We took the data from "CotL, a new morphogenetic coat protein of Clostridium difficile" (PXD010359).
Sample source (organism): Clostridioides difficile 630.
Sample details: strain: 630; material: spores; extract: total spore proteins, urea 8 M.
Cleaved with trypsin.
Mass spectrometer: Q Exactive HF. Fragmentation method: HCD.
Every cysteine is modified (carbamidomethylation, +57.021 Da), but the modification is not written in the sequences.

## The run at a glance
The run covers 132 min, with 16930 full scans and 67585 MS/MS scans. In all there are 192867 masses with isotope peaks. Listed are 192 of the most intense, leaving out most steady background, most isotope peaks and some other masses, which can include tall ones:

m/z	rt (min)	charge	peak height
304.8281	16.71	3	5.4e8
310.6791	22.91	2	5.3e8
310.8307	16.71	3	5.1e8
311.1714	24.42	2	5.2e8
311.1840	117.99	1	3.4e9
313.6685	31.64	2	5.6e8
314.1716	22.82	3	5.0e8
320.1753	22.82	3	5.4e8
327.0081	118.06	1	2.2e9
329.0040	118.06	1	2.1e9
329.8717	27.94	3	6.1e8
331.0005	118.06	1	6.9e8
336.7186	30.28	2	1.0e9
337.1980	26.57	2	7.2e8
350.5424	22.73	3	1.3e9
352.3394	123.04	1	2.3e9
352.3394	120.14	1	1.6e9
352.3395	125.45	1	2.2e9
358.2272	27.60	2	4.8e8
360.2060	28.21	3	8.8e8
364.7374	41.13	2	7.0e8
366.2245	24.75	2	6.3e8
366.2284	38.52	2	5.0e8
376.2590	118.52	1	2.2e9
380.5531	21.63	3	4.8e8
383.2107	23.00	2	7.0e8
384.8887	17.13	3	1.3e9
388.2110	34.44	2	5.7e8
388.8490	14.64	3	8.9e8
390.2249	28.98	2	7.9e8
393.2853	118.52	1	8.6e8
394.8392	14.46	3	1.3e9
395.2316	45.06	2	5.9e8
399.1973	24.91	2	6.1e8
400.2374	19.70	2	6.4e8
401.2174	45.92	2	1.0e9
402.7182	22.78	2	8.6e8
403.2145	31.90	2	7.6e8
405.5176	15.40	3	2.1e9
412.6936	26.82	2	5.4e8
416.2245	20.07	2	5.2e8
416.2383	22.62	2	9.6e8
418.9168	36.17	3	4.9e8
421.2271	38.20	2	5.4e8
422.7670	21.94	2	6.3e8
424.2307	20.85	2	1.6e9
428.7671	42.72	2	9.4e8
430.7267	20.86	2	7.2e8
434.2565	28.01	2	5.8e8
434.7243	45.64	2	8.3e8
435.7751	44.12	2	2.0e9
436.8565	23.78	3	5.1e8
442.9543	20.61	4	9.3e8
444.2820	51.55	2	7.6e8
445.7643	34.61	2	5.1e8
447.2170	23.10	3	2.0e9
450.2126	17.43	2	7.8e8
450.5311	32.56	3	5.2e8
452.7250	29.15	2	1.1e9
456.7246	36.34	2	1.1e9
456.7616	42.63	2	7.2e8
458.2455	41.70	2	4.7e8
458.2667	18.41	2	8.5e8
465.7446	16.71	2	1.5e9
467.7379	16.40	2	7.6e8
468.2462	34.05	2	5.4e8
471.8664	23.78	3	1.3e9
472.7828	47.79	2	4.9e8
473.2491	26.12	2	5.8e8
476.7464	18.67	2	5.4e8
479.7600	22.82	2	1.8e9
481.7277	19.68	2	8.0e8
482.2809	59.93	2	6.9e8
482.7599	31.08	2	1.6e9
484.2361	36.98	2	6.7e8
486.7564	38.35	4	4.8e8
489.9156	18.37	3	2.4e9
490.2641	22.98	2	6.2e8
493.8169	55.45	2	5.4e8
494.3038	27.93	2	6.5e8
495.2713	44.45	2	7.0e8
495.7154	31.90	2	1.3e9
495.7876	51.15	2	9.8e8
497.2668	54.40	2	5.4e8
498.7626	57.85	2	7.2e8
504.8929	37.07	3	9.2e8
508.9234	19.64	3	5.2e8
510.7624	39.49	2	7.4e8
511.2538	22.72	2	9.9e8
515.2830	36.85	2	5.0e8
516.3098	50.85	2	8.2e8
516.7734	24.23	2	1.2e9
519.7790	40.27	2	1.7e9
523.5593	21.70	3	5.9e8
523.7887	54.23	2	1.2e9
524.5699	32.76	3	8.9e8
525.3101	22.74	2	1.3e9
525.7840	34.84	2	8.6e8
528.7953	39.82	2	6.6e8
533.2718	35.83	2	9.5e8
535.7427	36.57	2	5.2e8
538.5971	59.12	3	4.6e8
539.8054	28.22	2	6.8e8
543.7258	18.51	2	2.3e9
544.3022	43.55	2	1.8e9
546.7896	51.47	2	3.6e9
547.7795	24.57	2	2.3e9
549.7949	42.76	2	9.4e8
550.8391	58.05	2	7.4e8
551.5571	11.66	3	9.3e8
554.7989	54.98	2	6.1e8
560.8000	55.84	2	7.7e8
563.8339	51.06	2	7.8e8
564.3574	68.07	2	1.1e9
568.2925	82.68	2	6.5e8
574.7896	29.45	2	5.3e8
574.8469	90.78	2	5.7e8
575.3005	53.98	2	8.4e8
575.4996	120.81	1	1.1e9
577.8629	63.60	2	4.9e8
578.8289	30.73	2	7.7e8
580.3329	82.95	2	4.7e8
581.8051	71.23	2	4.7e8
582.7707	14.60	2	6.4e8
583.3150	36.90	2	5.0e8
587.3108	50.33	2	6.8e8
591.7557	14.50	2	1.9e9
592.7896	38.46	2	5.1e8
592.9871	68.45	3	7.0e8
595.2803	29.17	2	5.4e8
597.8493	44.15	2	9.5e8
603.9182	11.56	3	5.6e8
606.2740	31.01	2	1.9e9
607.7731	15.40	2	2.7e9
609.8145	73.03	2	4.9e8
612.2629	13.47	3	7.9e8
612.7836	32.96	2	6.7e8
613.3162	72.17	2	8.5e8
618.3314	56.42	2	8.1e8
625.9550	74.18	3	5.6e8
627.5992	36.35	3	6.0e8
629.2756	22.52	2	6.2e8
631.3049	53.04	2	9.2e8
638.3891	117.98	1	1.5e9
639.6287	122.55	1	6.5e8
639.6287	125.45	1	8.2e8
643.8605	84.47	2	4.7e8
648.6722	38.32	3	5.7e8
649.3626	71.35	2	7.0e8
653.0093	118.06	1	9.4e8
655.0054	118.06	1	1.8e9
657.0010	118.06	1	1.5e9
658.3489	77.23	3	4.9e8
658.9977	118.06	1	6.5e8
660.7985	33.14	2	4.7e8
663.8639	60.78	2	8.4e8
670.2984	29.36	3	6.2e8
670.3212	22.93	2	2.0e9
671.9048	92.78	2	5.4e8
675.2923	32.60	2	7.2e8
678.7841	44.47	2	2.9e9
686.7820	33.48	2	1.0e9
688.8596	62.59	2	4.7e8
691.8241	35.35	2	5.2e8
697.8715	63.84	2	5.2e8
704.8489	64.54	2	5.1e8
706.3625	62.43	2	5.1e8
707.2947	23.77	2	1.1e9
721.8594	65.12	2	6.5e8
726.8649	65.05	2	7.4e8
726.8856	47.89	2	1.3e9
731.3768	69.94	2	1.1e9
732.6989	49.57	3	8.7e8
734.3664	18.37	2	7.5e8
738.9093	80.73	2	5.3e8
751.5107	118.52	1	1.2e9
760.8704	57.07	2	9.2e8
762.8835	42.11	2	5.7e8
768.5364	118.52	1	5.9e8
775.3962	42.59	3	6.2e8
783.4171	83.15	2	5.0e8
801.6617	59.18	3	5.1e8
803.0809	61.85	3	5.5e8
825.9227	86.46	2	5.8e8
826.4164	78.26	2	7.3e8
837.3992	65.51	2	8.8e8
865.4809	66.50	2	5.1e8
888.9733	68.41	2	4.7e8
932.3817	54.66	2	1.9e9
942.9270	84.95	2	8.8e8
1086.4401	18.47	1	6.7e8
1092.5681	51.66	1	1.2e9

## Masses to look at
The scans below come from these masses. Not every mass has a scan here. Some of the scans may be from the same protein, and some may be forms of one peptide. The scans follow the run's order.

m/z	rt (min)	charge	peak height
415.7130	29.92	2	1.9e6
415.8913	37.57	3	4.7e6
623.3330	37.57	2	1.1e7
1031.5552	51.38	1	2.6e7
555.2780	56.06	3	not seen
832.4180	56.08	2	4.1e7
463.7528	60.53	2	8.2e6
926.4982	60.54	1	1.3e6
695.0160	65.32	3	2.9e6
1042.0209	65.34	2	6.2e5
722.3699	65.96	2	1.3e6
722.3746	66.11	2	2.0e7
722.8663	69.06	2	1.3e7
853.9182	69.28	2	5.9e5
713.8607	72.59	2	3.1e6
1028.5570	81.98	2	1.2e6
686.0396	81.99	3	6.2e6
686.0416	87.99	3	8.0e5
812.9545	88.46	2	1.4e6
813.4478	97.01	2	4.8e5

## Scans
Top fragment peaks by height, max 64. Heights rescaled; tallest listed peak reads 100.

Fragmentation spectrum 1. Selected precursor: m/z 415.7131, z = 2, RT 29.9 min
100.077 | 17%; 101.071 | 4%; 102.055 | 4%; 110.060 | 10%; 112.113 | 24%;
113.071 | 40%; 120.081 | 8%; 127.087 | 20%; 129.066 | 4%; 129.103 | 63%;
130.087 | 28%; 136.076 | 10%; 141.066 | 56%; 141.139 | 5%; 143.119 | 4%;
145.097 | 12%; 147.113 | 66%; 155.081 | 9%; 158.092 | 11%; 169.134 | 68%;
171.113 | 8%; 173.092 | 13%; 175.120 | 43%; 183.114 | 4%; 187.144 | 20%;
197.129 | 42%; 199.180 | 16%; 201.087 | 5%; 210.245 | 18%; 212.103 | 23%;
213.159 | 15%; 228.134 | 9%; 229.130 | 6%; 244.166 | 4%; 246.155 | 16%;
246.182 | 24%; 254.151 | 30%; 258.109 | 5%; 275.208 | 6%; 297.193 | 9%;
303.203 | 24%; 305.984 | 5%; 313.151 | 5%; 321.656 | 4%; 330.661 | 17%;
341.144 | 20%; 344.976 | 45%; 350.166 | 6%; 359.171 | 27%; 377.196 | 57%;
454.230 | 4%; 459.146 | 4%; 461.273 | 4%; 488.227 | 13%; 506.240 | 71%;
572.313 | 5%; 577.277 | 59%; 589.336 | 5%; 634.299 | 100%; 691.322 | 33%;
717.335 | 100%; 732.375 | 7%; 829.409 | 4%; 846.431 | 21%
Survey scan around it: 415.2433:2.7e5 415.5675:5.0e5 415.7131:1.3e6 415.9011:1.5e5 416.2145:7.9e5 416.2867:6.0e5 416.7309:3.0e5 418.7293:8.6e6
Explained peaks:
175.120 → y1+ +R
246.155 → y2+ +A
377.196 → y3+ +M
506.240 → y4+ +E
577.277 → y5+ +A
634.299 → y6+ +G
691.322 → y7+ +G
197.129 → b2+ +(+26.02)-LG
254.151 → b3+ +G
454.230 → b5+ +AE
158.092 → y1-NH3+
229.130 → y2-NH3+
488.227 → y4-H2O+
112.113 → a1+
169.134 → a2+
101.071 → internal-GA-CO
129.066 → internal-GA
173.092 → internal-AE-CO
201.087 → internal-AE
258.109 → internal-GAE
102.055 → E immonium
Best hit: (+26.02)-LGGAEMAR
Certainty: leaning

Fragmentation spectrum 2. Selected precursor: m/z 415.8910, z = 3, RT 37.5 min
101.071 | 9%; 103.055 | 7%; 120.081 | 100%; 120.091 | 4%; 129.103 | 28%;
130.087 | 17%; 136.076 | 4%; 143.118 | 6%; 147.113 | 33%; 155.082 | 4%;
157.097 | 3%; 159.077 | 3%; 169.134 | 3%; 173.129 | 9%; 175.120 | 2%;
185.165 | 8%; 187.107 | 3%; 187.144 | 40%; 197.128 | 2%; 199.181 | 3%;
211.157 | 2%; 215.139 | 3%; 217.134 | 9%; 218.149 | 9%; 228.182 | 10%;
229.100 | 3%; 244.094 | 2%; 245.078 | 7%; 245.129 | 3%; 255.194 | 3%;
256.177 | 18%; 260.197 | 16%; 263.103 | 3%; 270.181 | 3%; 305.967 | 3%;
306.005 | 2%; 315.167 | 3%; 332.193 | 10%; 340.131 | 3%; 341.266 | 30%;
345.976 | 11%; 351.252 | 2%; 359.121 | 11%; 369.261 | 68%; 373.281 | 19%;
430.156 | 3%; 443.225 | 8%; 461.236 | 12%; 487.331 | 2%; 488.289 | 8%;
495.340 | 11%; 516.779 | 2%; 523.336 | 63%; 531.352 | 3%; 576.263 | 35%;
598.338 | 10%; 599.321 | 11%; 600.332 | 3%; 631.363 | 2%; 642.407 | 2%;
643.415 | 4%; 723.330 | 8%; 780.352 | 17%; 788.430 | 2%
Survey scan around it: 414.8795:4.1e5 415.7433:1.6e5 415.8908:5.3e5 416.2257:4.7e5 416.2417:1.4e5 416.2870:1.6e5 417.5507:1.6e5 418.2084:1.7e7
Explained peaks:
147.113 → y1+ +K
218.149 → y2+ +A
332.193 → y3+ +N
461.236 → y4+ +E
576.263 → y5+ +D
723.330 → y6+ +F
780.352 → y7+ +G
256.177 → b2+ +RV
369.261 → b3+ +L
523.336 → b5+ +PG
129.103 → y1-H2O+
130.087 → y1-NH3+
315.167 → y3-NH3+
443.225 → y4-H2O+
351.252 → b3-H2O+
228.182 → a2+
341.266 → a3+
495.340 → a5+
155.082 → internal-PG
244.094 → internal-EN
245.078 → internal-DE
263.103 → internal-FD
359.121 → internal-DEN
430.156 → internal-DENA
120.081 → F immonium
Best hit: RVLPGFDENAK
Certainty: confident

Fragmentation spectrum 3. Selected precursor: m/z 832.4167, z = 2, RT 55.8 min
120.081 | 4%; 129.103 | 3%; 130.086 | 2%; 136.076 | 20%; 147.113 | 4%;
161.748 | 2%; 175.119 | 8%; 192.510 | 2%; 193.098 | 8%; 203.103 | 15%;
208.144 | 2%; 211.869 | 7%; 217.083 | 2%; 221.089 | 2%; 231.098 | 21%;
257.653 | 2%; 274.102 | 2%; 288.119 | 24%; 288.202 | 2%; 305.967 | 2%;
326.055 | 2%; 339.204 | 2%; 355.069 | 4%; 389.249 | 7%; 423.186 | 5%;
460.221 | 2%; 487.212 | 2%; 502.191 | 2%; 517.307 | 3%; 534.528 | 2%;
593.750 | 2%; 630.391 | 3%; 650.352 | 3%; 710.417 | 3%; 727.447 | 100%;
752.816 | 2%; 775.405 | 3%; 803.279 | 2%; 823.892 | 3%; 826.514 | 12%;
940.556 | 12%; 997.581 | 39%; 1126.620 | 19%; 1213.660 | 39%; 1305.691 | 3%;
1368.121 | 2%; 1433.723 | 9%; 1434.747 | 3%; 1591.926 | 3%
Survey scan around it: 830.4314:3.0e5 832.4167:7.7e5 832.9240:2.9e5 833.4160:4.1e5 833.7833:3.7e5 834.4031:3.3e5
Explained peaks:
175.119 → y1+ +R
288.202 → y2+ +L
389.249 → y3+ +T
517.307 → y4+ +Q
630.391 → y5+ +L
727.447 → y6+ +P
826.514 → y7+ +V
940.556 → y8+ +N
997.581 → y9+ +G
1126.620 → y10+ +E
1213.660 → y11+ +S
1433.723 → y13+ +GY
231.098 → b2+ +TE
288.119 → b3+ +G
710.417 → y6-NH3+
203.103 → a2+
823.892 → precursor-NH3++
217.083 → internal-SE
274.102 → internal-SEG
339.204 → internal-PLQ
136.076 → Y immonium
Best hit: TEGYSEGNVPLQTLR
Certainty: confident

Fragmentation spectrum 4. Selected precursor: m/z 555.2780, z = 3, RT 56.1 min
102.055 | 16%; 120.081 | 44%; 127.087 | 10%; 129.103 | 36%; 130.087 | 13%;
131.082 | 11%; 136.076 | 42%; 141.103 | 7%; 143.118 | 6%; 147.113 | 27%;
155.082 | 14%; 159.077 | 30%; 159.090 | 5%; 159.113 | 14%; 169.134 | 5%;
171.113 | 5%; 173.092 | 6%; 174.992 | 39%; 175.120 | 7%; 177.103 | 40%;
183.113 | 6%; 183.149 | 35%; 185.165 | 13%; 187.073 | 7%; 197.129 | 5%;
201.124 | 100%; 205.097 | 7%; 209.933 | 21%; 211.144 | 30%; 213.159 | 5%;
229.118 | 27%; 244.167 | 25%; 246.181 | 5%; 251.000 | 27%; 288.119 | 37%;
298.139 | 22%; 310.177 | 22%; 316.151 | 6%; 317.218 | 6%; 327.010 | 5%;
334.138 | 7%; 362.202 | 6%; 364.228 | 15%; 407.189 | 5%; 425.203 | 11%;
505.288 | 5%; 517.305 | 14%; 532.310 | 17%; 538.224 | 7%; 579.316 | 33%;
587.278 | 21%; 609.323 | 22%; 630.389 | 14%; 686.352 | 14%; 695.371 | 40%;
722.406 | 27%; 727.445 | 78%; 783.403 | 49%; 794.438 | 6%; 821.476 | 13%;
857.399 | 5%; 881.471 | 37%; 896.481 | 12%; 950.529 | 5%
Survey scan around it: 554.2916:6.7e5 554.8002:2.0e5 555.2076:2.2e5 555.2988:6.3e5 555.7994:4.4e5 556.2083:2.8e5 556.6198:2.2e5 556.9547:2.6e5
Same neutral mass as scan 3, in a different charge state and at about the same time. Recurring here: scan 3's b3+, y1+, y4+, y5+ and y6+.
Explained peaks:
175.120 → y1+ +R
517.305 → y4+ +QTL
630.389 → y5+ +L
727.445 → y6+ +P
364.228 → y6++
288.119 → b3+ +TEG
538.224 → b5+ +YS
102.055 → E immonium
136.076 → Y immonium
Best hit: TEGYSEGNVPLQTLR
Certainty: fairly confident

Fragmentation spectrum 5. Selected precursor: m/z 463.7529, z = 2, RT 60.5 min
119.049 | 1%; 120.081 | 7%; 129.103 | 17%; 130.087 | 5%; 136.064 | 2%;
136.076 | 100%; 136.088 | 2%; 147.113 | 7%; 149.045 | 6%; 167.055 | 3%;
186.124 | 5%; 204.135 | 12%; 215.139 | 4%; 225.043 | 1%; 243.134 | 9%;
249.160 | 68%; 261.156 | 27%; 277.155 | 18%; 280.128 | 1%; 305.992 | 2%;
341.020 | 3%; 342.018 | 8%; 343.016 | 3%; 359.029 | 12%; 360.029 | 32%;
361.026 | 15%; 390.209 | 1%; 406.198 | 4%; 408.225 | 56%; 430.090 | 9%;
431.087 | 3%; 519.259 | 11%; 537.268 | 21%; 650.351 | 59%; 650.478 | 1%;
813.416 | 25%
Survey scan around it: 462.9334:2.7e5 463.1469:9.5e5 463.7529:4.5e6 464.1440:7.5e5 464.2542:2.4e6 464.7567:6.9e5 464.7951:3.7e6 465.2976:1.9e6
Explained peaks:
147.113 → y1+ +K
204.135 → y2+ +G
261.156 → y3+ +G
408.225 → y4+ +F
537.268 → y5+ +E
650.351 → y6+ +L
813.416 → y7+ +Y
277.155 → b2+ +LY
129.103 → y1-H2O+
130.087 → y1-NH3+
186.124 → y2-H2O+
519.259 → y5-H2O+
249.160 → a2+
215.139 → internal-LE-CO
243.134 → internal-LE
406.198 → internal-YLE
120.081 → F immonium
136.076 → Y immonium
Best hit: LYLEFGGK
Certainty: confident

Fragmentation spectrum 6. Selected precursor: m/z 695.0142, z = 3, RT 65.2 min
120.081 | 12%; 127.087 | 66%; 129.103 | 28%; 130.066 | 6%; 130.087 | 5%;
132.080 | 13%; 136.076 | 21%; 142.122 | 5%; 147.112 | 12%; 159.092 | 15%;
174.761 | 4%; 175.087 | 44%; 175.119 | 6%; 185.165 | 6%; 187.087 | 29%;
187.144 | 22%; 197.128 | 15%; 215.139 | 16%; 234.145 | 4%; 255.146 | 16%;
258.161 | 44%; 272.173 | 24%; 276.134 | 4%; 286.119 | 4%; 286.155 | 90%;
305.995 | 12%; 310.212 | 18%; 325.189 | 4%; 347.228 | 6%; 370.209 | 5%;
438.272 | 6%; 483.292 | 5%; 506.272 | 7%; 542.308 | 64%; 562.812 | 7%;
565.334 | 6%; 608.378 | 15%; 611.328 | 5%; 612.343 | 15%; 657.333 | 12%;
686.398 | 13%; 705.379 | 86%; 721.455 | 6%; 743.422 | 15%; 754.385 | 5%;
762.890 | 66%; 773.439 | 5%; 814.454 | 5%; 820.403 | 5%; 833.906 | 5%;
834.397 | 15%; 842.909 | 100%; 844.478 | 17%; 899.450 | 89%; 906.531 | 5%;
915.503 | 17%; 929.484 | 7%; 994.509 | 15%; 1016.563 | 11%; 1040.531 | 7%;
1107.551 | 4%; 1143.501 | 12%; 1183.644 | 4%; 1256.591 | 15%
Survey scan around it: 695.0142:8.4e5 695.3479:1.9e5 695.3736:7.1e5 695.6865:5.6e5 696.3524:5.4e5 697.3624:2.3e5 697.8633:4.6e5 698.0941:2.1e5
Explained peaks:
175.119 → y1+ +R
272.173 → y2+ +P
542.308 → y5+ +GVN
657.333 → y6+ +D
506.272 → y9++ +PTR
562.812 → y10++ +L
612.343 → y11++ +V
705.379 → y13++ +GE
762.890 → y14++ +N(+0.98)
842.909 → y15++ +C
899.450 → y16++ +I
286.155 → b2+ +VW
255.146 → y2-NH3+
994.509 → y9-NH3+
754.385 → y14-NH3++
833.906 → y15-H2O++
834.397 → y15-NH3++
258.161 → a2+
310.212 → internal-VLP
159.092 → W immonium
Best hit: VWICN(+0.98)GEVLPTRDGVNPR
Certainty: confident

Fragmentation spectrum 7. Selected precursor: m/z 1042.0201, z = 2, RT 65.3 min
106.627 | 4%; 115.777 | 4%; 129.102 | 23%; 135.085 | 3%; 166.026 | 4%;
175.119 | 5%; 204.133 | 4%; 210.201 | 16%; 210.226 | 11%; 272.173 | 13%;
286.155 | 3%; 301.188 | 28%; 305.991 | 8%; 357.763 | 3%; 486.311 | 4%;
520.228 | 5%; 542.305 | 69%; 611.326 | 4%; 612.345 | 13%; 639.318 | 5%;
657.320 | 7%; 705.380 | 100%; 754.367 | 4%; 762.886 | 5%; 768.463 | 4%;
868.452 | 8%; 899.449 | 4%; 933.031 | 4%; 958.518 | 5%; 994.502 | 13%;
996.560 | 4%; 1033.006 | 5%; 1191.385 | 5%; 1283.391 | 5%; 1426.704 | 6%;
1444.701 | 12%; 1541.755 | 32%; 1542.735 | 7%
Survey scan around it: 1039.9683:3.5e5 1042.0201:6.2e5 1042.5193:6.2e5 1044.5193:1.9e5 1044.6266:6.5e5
The same neutral mass as scan 6, in a different charge state and at about the same time. The peaks in common include that scan's y1+, y2+, y5+, y6+, y11++, y13++, y14++ and y16++.
Explained peaks:
175.119 → y1+ +R
272.173 → y2+ +P
542.305 → y5+ +GVN
657.320 → y6+ +D
612.345 → y11++
705.380 → y13++ +GE
762.886 → y14++ +N(+0.98)
899.449 → y16++ +IC
286.155 → b2+ +VW
1426.704 → b12+
1541.755 → b13+ +D
639.318 → y6-H2O+
994.502 → y9-NH3+
754.367 → y14-NH3++
1033.006 → precursor-H2O++
Best hit: VWICN(+0.98)GEVLPTRDGVNPR
Certainty: fairly confident

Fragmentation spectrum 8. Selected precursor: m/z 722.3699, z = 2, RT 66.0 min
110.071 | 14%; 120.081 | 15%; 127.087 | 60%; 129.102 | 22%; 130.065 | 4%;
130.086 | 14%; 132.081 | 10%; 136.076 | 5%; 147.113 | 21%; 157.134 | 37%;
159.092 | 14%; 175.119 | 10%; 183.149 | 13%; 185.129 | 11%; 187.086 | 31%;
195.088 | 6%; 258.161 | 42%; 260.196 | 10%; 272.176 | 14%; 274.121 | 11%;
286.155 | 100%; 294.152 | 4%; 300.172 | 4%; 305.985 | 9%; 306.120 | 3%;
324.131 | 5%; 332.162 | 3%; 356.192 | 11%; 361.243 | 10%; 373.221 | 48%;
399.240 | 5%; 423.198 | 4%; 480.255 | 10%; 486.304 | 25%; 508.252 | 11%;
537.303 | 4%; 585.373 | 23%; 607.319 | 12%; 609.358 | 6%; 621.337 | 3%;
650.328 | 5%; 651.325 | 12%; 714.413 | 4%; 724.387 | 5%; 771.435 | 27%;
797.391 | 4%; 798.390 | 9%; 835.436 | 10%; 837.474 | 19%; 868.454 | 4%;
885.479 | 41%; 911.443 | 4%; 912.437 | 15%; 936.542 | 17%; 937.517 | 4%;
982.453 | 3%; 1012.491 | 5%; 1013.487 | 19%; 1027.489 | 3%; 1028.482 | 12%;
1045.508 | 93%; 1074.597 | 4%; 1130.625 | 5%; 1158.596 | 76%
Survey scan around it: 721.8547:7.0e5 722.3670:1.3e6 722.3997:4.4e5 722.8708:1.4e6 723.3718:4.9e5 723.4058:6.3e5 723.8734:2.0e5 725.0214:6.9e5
Explained peaks:
175.119 → y1+ +R
373.221 → y3+ +PT
486.304 → y4+ +L
585.373 → y5+ +V
714.413 → y6+ +E
771.435 → y7+ +G
885.479 → y8+ +N
1045.508 → y9+ +C
1158.596 → y10+ +I
286.155 → b2+ +VW
399.240 → b3+ +I
356.192 → y3-NH3+
868.454 → y8-NH3+
1028.482 → y9-NH3+
258.161 → a2+
272.176 → internal-WI-CO
274.121 → internal-IC
300.172 → internal-WI
159.092 → W immonium
Best hit: VWICNGEVLPTR
Certainty: fairly confident
Probable second peptide in the scan: AIEGHVLDTFTLK, charge 2, m/z 722.39; its peaks: y1+ 147.113, b2+ 185.129, y2+ 260.196, y3+ 361.243, b5+ 508.252, b6+ 607.319, y5+ 609.358, y6+ 724.387, b8+ 835.436, y7+ 837.474, y8+ 936.542, y10+ 1130.625

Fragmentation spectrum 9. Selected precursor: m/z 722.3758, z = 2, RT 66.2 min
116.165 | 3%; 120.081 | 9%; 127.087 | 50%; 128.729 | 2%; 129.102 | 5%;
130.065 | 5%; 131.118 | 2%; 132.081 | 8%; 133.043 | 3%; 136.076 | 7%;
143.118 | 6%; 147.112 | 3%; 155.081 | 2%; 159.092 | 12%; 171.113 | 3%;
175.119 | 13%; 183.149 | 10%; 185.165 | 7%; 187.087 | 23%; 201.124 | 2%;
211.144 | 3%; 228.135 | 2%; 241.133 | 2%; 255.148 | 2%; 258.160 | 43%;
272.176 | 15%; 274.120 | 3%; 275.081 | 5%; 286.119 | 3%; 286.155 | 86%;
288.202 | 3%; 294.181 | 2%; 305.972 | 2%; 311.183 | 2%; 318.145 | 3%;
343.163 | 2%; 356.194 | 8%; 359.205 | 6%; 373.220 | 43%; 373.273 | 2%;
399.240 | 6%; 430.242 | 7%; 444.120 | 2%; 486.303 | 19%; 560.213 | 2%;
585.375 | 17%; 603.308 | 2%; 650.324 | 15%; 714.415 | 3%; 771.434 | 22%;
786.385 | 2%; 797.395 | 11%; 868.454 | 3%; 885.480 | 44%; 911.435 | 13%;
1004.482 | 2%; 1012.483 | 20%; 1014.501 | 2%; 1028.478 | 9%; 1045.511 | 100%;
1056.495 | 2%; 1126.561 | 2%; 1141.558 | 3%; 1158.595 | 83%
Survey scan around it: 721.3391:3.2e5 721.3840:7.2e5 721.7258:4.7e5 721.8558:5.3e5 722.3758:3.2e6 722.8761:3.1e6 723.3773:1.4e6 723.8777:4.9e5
The same precursor as scan 8 and at about the same time. The peaks in common include that scan's y3+, y4+, y5+, y6+, y7+, y8+, y9+ and y10+.
Explained peaks:
175.119 → y1+ +R
373.220 → y3+ +PT
486.303 → y4+ +L
585.375 → y5+ +V
714.415 → y6+ +E
771.434 → y7+ +G
885.480 → y8+ +N
1045.511 → y9+ +C
1158.595 → y10+ +I
286.155 → b2+ +VW
399.240 → b3+ +I
356.194 → y3-NH3+
868.454 → y8-NH3+
1028.478 → y9-NH3+
1141.558 → y10-NH3+
258.160 → a2+
183.149 → internal-LP-CO
211.144 → internal-LP
274.120 → internal-IC
275.081 → internal-CN
133.043 → C(cam) immonium
159.092 → W immonium
Best hit: VWICNGEVLPTR
Certainty: confident

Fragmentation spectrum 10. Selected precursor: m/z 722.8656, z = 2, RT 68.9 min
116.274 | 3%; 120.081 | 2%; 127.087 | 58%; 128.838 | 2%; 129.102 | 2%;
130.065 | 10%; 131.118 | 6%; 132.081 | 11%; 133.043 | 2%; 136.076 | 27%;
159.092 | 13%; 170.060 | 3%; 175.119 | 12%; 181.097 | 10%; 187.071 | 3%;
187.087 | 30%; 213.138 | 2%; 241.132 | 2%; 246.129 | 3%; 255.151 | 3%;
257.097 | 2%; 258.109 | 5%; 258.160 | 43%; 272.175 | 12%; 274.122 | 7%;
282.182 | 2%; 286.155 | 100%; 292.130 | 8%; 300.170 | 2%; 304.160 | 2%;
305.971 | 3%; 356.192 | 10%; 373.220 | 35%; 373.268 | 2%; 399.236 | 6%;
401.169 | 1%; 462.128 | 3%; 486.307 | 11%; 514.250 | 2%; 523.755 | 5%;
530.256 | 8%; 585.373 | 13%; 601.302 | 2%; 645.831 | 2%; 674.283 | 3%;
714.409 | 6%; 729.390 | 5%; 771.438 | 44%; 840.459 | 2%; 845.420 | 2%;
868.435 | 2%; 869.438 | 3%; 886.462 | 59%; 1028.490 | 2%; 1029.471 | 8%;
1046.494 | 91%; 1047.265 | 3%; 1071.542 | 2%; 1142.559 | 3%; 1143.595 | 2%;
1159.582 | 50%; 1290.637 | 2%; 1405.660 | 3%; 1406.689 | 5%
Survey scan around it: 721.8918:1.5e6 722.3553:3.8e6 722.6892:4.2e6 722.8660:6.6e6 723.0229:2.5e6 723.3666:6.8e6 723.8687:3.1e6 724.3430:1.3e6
Relative to scan 9, this peptide measures about 0.98 Da heavier. Shared peaks include scan 9's b2+, b3+, y1+, y3+, y4+, y5+, y6+ and y7+. Shifted by that mass: scan 9's y8+ to 886.462, y9+ to 1046.494, y10+ to 1159.582.
Explained peaks:
175.119 → y1+ +R
373.220 → y3+ +PT
486.307 → y4+ +L
585.373 → y5+ +V
714.409 → y6+ +E
771.438 → y7+ +G
886.462 → y8+ +N(+0.98)
1046.494 → y9+ +C
523.755 → y9++
1159.582 → y10+ +I
286.155 → b2+ +VW
399.236 → b3+ +I
356.192 → y3-NH3+
869.438 → y8-NH3+
1028.490 → y9-H2O+
1029.471 → y9-NH3+
1142.559 → y10-NH3+
258.160 → a2+
187.071 → internal-GE
246.129 → internal-IC-CO
272.175 → internal-WI-CO
274.122 → internal-IC
300.170 → internal-WI
401.169 → internal-N(+0.98)GEV
462.128 → internal-CN(+0.98)GE
133.043 → C(cam) immonium
159.092 → W immonium
Best hit: VWICN(+0.98)GEVLPTR
Certainty: confident

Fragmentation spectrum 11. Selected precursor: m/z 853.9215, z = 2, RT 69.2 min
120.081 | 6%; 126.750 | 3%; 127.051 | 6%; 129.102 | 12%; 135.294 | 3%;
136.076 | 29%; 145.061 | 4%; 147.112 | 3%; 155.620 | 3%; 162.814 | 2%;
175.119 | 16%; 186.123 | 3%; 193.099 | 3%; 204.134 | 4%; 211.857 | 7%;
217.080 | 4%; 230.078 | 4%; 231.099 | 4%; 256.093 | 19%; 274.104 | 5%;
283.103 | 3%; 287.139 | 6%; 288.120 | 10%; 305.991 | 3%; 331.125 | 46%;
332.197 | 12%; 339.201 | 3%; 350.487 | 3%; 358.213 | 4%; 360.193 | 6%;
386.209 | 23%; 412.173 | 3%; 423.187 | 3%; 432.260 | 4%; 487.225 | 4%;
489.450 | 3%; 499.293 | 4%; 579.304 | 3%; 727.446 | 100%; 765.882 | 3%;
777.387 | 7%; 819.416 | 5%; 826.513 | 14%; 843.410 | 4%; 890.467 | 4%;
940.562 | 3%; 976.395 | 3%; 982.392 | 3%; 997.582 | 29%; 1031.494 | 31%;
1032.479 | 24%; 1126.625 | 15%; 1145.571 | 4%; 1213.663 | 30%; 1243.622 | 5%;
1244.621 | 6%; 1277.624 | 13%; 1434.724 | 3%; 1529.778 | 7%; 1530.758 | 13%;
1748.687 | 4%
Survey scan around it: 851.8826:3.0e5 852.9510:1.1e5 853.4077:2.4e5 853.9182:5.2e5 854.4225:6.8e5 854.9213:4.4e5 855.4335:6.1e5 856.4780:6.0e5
Relative to scan 3, the neutral mass is about 43.01 Da heavier. Shared peaks include that scan's y1+, y6+, y7+, y8+, y9+, y10+ and y11+. Moved by the same mass: scan 3's b2+ to 274.104, b3+ to 331.125.
Explained peaks:
175.119 → y1+ +R
727.446 → y6+
826.513 → y7+ +V
940.562 → y8+ +N
997.582 → y9+ +G
499.293 → y9++
1126.625 → y10+ +E
1213.663 → y11+ +S
145.061 → b1+ +(+43.01)-T
274.104 → b2+ +E
331.125 → b3+ +G
256.093 → b2-H2O+
217.080 → internal-SE
339.201 → internal-PLQ
136.076 → Y immonium
Best hit: (+43.01)-TEGYSEGNVPLQTLR
Certainty: fairly confident

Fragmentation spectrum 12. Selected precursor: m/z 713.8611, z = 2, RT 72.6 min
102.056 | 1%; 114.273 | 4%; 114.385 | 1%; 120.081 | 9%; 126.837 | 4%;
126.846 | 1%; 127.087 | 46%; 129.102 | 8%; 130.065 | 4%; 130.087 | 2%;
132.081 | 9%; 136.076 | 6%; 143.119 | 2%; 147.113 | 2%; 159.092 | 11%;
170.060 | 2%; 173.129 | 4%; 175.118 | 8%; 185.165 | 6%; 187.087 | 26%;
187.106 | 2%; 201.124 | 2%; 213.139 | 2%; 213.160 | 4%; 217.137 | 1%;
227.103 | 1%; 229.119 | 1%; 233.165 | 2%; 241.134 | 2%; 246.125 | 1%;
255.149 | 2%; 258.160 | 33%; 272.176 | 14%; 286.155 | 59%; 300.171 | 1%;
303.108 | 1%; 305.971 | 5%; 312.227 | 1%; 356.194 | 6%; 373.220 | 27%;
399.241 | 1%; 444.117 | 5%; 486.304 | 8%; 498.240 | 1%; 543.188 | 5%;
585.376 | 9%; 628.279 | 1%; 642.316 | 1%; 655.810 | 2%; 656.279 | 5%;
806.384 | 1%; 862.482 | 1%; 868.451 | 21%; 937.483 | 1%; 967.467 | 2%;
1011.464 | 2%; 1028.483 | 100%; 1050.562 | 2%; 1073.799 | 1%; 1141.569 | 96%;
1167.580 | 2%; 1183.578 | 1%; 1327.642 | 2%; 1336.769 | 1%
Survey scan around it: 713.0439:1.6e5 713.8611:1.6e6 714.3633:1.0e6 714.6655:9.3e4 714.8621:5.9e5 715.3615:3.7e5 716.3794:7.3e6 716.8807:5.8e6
Compared with scan 8, the neutral mass is about 17.02 Da lighter. Recurring here: scan 8's b2+, b3+, y1+, y3+, y4+ and y5+. Shifted by that mass: that scan's y8+ to 868.451, y9+ to 1028.483, y10+ to 1141.569.
Explained peaks:
175.118 → y1+ +R
373.220 → y3+ +PT
486.304 → y4+ +L
585.376 → y5+ +V
868.451 → y8+ +N(-17.03)GE
1028.483 → y9+ +C
1141.569 → y10+ +I
1327.642 → y11+ +W
286.155 → b2+ +VW
399.241 → b3+ +I
656.279 → b5+ +CN(-17.03)
356.194 → y3-NH3+
1011.464 → y9-NH3+
655.810 → y11-NH3++
258.160 → a2+
185.165 → internal-VL-CO
201.124 → internal-EV-CO
213.160 → internal-VL
229.119 → internal-EV
272.176 → internal-WI-CO
300.171 → internal-WI
444.117 → internal-CN(-17.03)GE
102.056 → E immonium
159.092 → W immonium
Best hit: VWICN(-17.03)GEVLPTR
Certainty: leaning

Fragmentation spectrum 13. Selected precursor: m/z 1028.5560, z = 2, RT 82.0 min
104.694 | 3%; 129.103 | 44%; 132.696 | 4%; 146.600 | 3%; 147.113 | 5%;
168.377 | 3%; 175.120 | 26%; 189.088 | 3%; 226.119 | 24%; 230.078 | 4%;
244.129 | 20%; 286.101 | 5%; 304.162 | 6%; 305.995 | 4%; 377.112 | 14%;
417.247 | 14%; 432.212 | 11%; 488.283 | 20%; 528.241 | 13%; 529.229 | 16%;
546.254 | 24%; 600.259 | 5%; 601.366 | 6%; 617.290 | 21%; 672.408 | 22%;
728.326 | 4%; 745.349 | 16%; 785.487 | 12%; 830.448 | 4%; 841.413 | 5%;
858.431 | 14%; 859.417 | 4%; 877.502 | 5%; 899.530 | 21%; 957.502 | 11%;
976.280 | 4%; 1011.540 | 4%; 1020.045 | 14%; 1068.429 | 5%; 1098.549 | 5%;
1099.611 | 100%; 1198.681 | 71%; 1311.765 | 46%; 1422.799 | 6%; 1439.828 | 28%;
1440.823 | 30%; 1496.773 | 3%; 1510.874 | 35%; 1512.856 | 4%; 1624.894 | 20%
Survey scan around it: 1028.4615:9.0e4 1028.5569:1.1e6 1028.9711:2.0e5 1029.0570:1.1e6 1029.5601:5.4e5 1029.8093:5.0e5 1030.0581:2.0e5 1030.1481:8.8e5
Explained peaks:
175.120 → y1+ +R
304.162 → y2+ +E
417.247 → y3+ +I
488.283 → y4+ +A
601.366 → y5+ +L
672.408 → y6+ +A
785.487 → y7+ +I
899.530 → y8+ +N
1099.611 → y10+ +AE
1198.681 → y11+ +V
1311.765 → y12+ +L
1439.828 → y13+ +Q
1510.874 → y14+ +A
1624.894 → y15+ +N
189.088 → b2+ +ST
432.212 → b4+ +DK
546.254 → b5+ +N
617.290 → b6+ +A
745.349 → b7+ +Q
858.431 → b8+ +L
957.502 → b9+ +V
1011.540 → y9-NH3+
1422.799 → y13-NH3+
286.101 → b3-H2O+
528.241 → b5-H2O+
529.229 → b5-NH3+
600.259 → b6-NH3+
728.326 → b7-NH3+
841.413 → b8-NH3+
1020.045 → precursor-NH3++
244.129 → internal-DK
1440.823 → y13+ isotope
Best hit: STDKNAQLVAENIALAIER
Certainty: confident

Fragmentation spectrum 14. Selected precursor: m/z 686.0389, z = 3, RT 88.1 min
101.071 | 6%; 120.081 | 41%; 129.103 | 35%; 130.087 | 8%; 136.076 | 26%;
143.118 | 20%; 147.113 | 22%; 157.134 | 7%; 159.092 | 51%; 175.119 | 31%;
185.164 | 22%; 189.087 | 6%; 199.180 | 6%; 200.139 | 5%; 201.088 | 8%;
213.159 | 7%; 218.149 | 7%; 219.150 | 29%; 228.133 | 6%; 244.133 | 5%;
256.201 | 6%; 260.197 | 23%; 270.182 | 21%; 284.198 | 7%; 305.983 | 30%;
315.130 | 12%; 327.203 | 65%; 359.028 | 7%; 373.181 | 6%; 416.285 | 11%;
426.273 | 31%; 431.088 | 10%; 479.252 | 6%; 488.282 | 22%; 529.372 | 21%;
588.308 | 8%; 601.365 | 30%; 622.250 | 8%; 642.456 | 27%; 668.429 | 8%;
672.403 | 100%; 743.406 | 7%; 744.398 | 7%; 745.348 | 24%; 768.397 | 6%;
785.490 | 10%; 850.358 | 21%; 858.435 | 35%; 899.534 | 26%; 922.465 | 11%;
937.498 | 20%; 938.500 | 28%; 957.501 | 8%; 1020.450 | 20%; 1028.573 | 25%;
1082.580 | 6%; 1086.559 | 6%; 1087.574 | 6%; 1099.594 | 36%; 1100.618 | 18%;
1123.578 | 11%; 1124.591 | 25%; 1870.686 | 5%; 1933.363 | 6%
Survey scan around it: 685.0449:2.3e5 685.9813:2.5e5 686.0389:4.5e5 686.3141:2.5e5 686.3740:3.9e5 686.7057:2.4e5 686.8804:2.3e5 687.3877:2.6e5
Same neutral mass as scan 13, in a different charge state, but 6 min later. Shared peaks include scan 13's b8+, b9+, y1+, y4+, y5+, y6+, y7+ and y8+.
Explained peaks:
175.119 → y1+ +R
488.282 → y4+ +AIE
601.365 → y5+ +L
672.403 → y6+ +A
785.490 → y7+ +I
899.534 → y8+ +N
1028.573 → y9+ +E
189.087 → b2+ +ST
745.348 → b7+
373.181 → b7++
858.435 → b8+ +L
957.501 → b9+ +V
479.252 → b9++
1082.580 → y10-NH3+
284.198 → internal-LVA
315.130 → internal-AEN
101.071 → Q immonium
Best hit: STDKNAQLVAENIALAIER
Certainty: confident

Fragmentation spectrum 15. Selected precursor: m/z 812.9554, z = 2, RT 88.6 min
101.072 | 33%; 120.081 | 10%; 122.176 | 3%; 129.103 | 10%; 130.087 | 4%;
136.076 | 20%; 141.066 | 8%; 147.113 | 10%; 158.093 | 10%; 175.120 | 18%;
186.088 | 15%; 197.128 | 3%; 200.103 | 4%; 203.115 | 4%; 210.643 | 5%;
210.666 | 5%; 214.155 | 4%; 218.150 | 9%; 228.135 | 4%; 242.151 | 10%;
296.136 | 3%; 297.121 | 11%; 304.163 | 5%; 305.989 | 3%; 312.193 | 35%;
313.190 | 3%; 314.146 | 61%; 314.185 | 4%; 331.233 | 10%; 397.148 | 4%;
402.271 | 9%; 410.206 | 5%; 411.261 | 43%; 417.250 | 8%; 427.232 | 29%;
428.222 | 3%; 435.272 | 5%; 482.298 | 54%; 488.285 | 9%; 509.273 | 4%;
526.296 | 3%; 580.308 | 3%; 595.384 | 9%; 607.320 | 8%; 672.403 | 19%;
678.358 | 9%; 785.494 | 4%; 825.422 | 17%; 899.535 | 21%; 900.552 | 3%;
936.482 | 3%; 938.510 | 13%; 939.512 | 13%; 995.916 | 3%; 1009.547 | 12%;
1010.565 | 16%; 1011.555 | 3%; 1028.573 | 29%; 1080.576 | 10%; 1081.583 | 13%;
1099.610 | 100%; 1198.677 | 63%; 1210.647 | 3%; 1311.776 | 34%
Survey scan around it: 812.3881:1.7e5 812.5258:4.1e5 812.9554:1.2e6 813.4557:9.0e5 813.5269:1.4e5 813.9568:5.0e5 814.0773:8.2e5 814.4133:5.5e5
Compared with scan 14, the neutral mass is about 431.20 Da lighter. Shared peaks include scan 14's y1+, y4+, y6+, y7+, y8+ and y9+. Moved by the same mass: that scan's b7+ to 314.146 (b3+ here), b8+ to 427.232 (b4+ here), b9+ to 526.296 (b5+ here).
Explained peaks:
175.120 → y1+ +R
304.163 → y2+ +E
417.250 → y3+ +I
488.285 → y4+ +A
672.403 → y6+ +AL
785.494 → y7+ +I
899.535 → y8+ +N
1028.573 → y9+ +E
1099.610 → y10+ +A
1198.677 → y11+ +V
1311.776 → y12+ +L
186.088 → b2+ +NA
314.146 → b3+ +Q
427.232 → b4+ +L
526.296 → b5+ +V
1010.565 → y9-H2O+
1011.555 → y9-NH3+
1081.583 → y10-H2O+
296.136 → b3-H2O+
297.121 → b3-NH3+
410.206 → b4-NH3+
509.273 → b5-NH3+
580.308 → b6-NH3+
936.482 → b9-NH3+
158.093 → a2+
200.103 → internal-AQ
214.155 → internal-QL-CO
228.135 → internal-NI
242.151 → internal-QL
313.190 → internal-AQL
101.072 → Q immonium
Best hit: NAQLVAENIALAIER
Certainty: confident
Probable second peptide in the scan: GGAGGDEAALFAGDLFR, charge 2, m/z 812.39; its peaks: y3+ 435.272, y5+ 607.320, y6+ 678.358, y7+ 825.422, y8+ 938.510, y9+ 1009.547

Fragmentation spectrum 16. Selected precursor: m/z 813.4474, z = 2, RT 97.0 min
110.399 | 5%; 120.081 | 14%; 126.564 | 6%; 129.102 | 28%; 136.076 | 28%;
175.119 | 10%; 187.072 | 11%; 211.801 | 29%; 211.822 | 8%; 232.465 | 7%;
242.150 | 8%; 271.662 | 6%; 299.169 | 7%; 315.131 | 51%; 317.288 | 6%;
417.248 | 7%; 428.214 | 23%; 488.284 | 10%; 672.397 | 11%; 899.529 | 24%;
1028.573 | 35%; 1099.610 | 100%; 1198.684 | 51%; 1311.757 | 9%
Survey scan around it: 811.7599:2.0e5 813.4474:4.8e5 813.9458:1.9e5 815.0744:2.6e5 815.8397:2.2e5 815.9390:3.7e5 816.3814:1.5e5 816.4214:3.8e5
Compared with scan 15, the neutral mass is about 0.98 Da heavier. Recurring here: scan 15's y3+, y4+, y6+, y8+, y9+, y10+, y11+ and y12+. Shifted by that mass: scan 15's b2+ to 187.072, b3+ to 315.131, b4+ to 428.214.
Explained peaks:
175.119 → y1+ +R
417.248 → y3+ +IE
488.284 → y4+ +A
672.397 → y6+ +AL
899.529 → y8+ +NI
1028.573 → y9+ +E
1099.610 → y10+ +A
1198.684 → y11+ +V
1311.757 → y12+ +L
187.072 → b2+ +N(+0.98)A
315.131 → b3+ +Q
428.214 → b4+ +L
242.150 → internal-QL
299.169 → internal-NIA
Best hit: N(+0.98)AQLVAENIALAIER
Certainty: fairly confident

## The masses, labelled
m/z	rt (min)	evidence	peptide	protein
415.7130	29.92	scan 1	(+26.02)-LGGAEMAR (uncertain)	rpsC, if the peptide is right
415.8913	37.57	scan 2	RVLPGFDENAK	CD630_08980
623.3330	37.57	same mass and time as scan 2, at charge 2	RVLPGFDENAK	CD630_08980
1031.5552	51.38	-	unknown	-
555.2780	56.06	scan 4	TEGYSEGNVPLQTLR	rpsC
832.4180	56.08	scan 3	TEGYSEGNVPLQTLR	rpsC
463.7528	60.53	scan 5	LYLEFGGK	CD630_08980
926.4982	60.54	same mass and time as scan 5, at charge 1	LYLEFGGK	CD630_08980
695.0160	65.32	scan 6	VWICN(+0.98)GEVLPTRDGVNPR	rpsC
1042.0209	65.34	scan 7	VWICN(+0.98)GEVLPTRDGVNPR	rpsC
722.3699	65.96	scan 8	VWICNGEVLPTR	rpsC
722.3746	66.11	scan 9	VWICNGEVLPTR	rpsC
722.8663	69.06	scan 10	VWICN(+0.98)GEVLPTR	rpsC
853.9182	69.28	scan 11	(+43.01)-TEGYSEGNVPLQTLR	rpsC
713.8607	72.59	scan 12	VWICN(-17.03)GEVLPTR (uncertain)	rpsC, if the peptide is right
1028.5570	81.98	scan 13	STDKNAQLVAENIALAIER	rpsC
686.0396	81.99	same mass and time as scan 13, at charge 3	STDKNAQLVAENIALAIER	rpsC
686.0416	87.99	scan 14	STDKNAQLVAENIALAIER	rpsC
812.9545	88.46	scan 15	NAQLVAENIALAIER	rpsC
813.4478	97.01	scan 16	N(+0.98)AQLVAENIALAIER	rpsC

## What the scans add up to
- Scans 2 and 5: 2 peptides of UPF0371 protein CD630_08980 (CD630_08980, Q18A92). These scans cover residues 28-35 and 44-54 of its 501 residues.
- Scans 3, 4, 6, 7, 8, 9, 10, 11, 13, 14, 15 and 16: 5 peptides of Small ribosomal subunit protein uS3 (rpsC, Q18CG5). These scans cover residues 109-127, 166-180 and 201-218 of its 271 residues. Scans 1 and 12 may belong here too.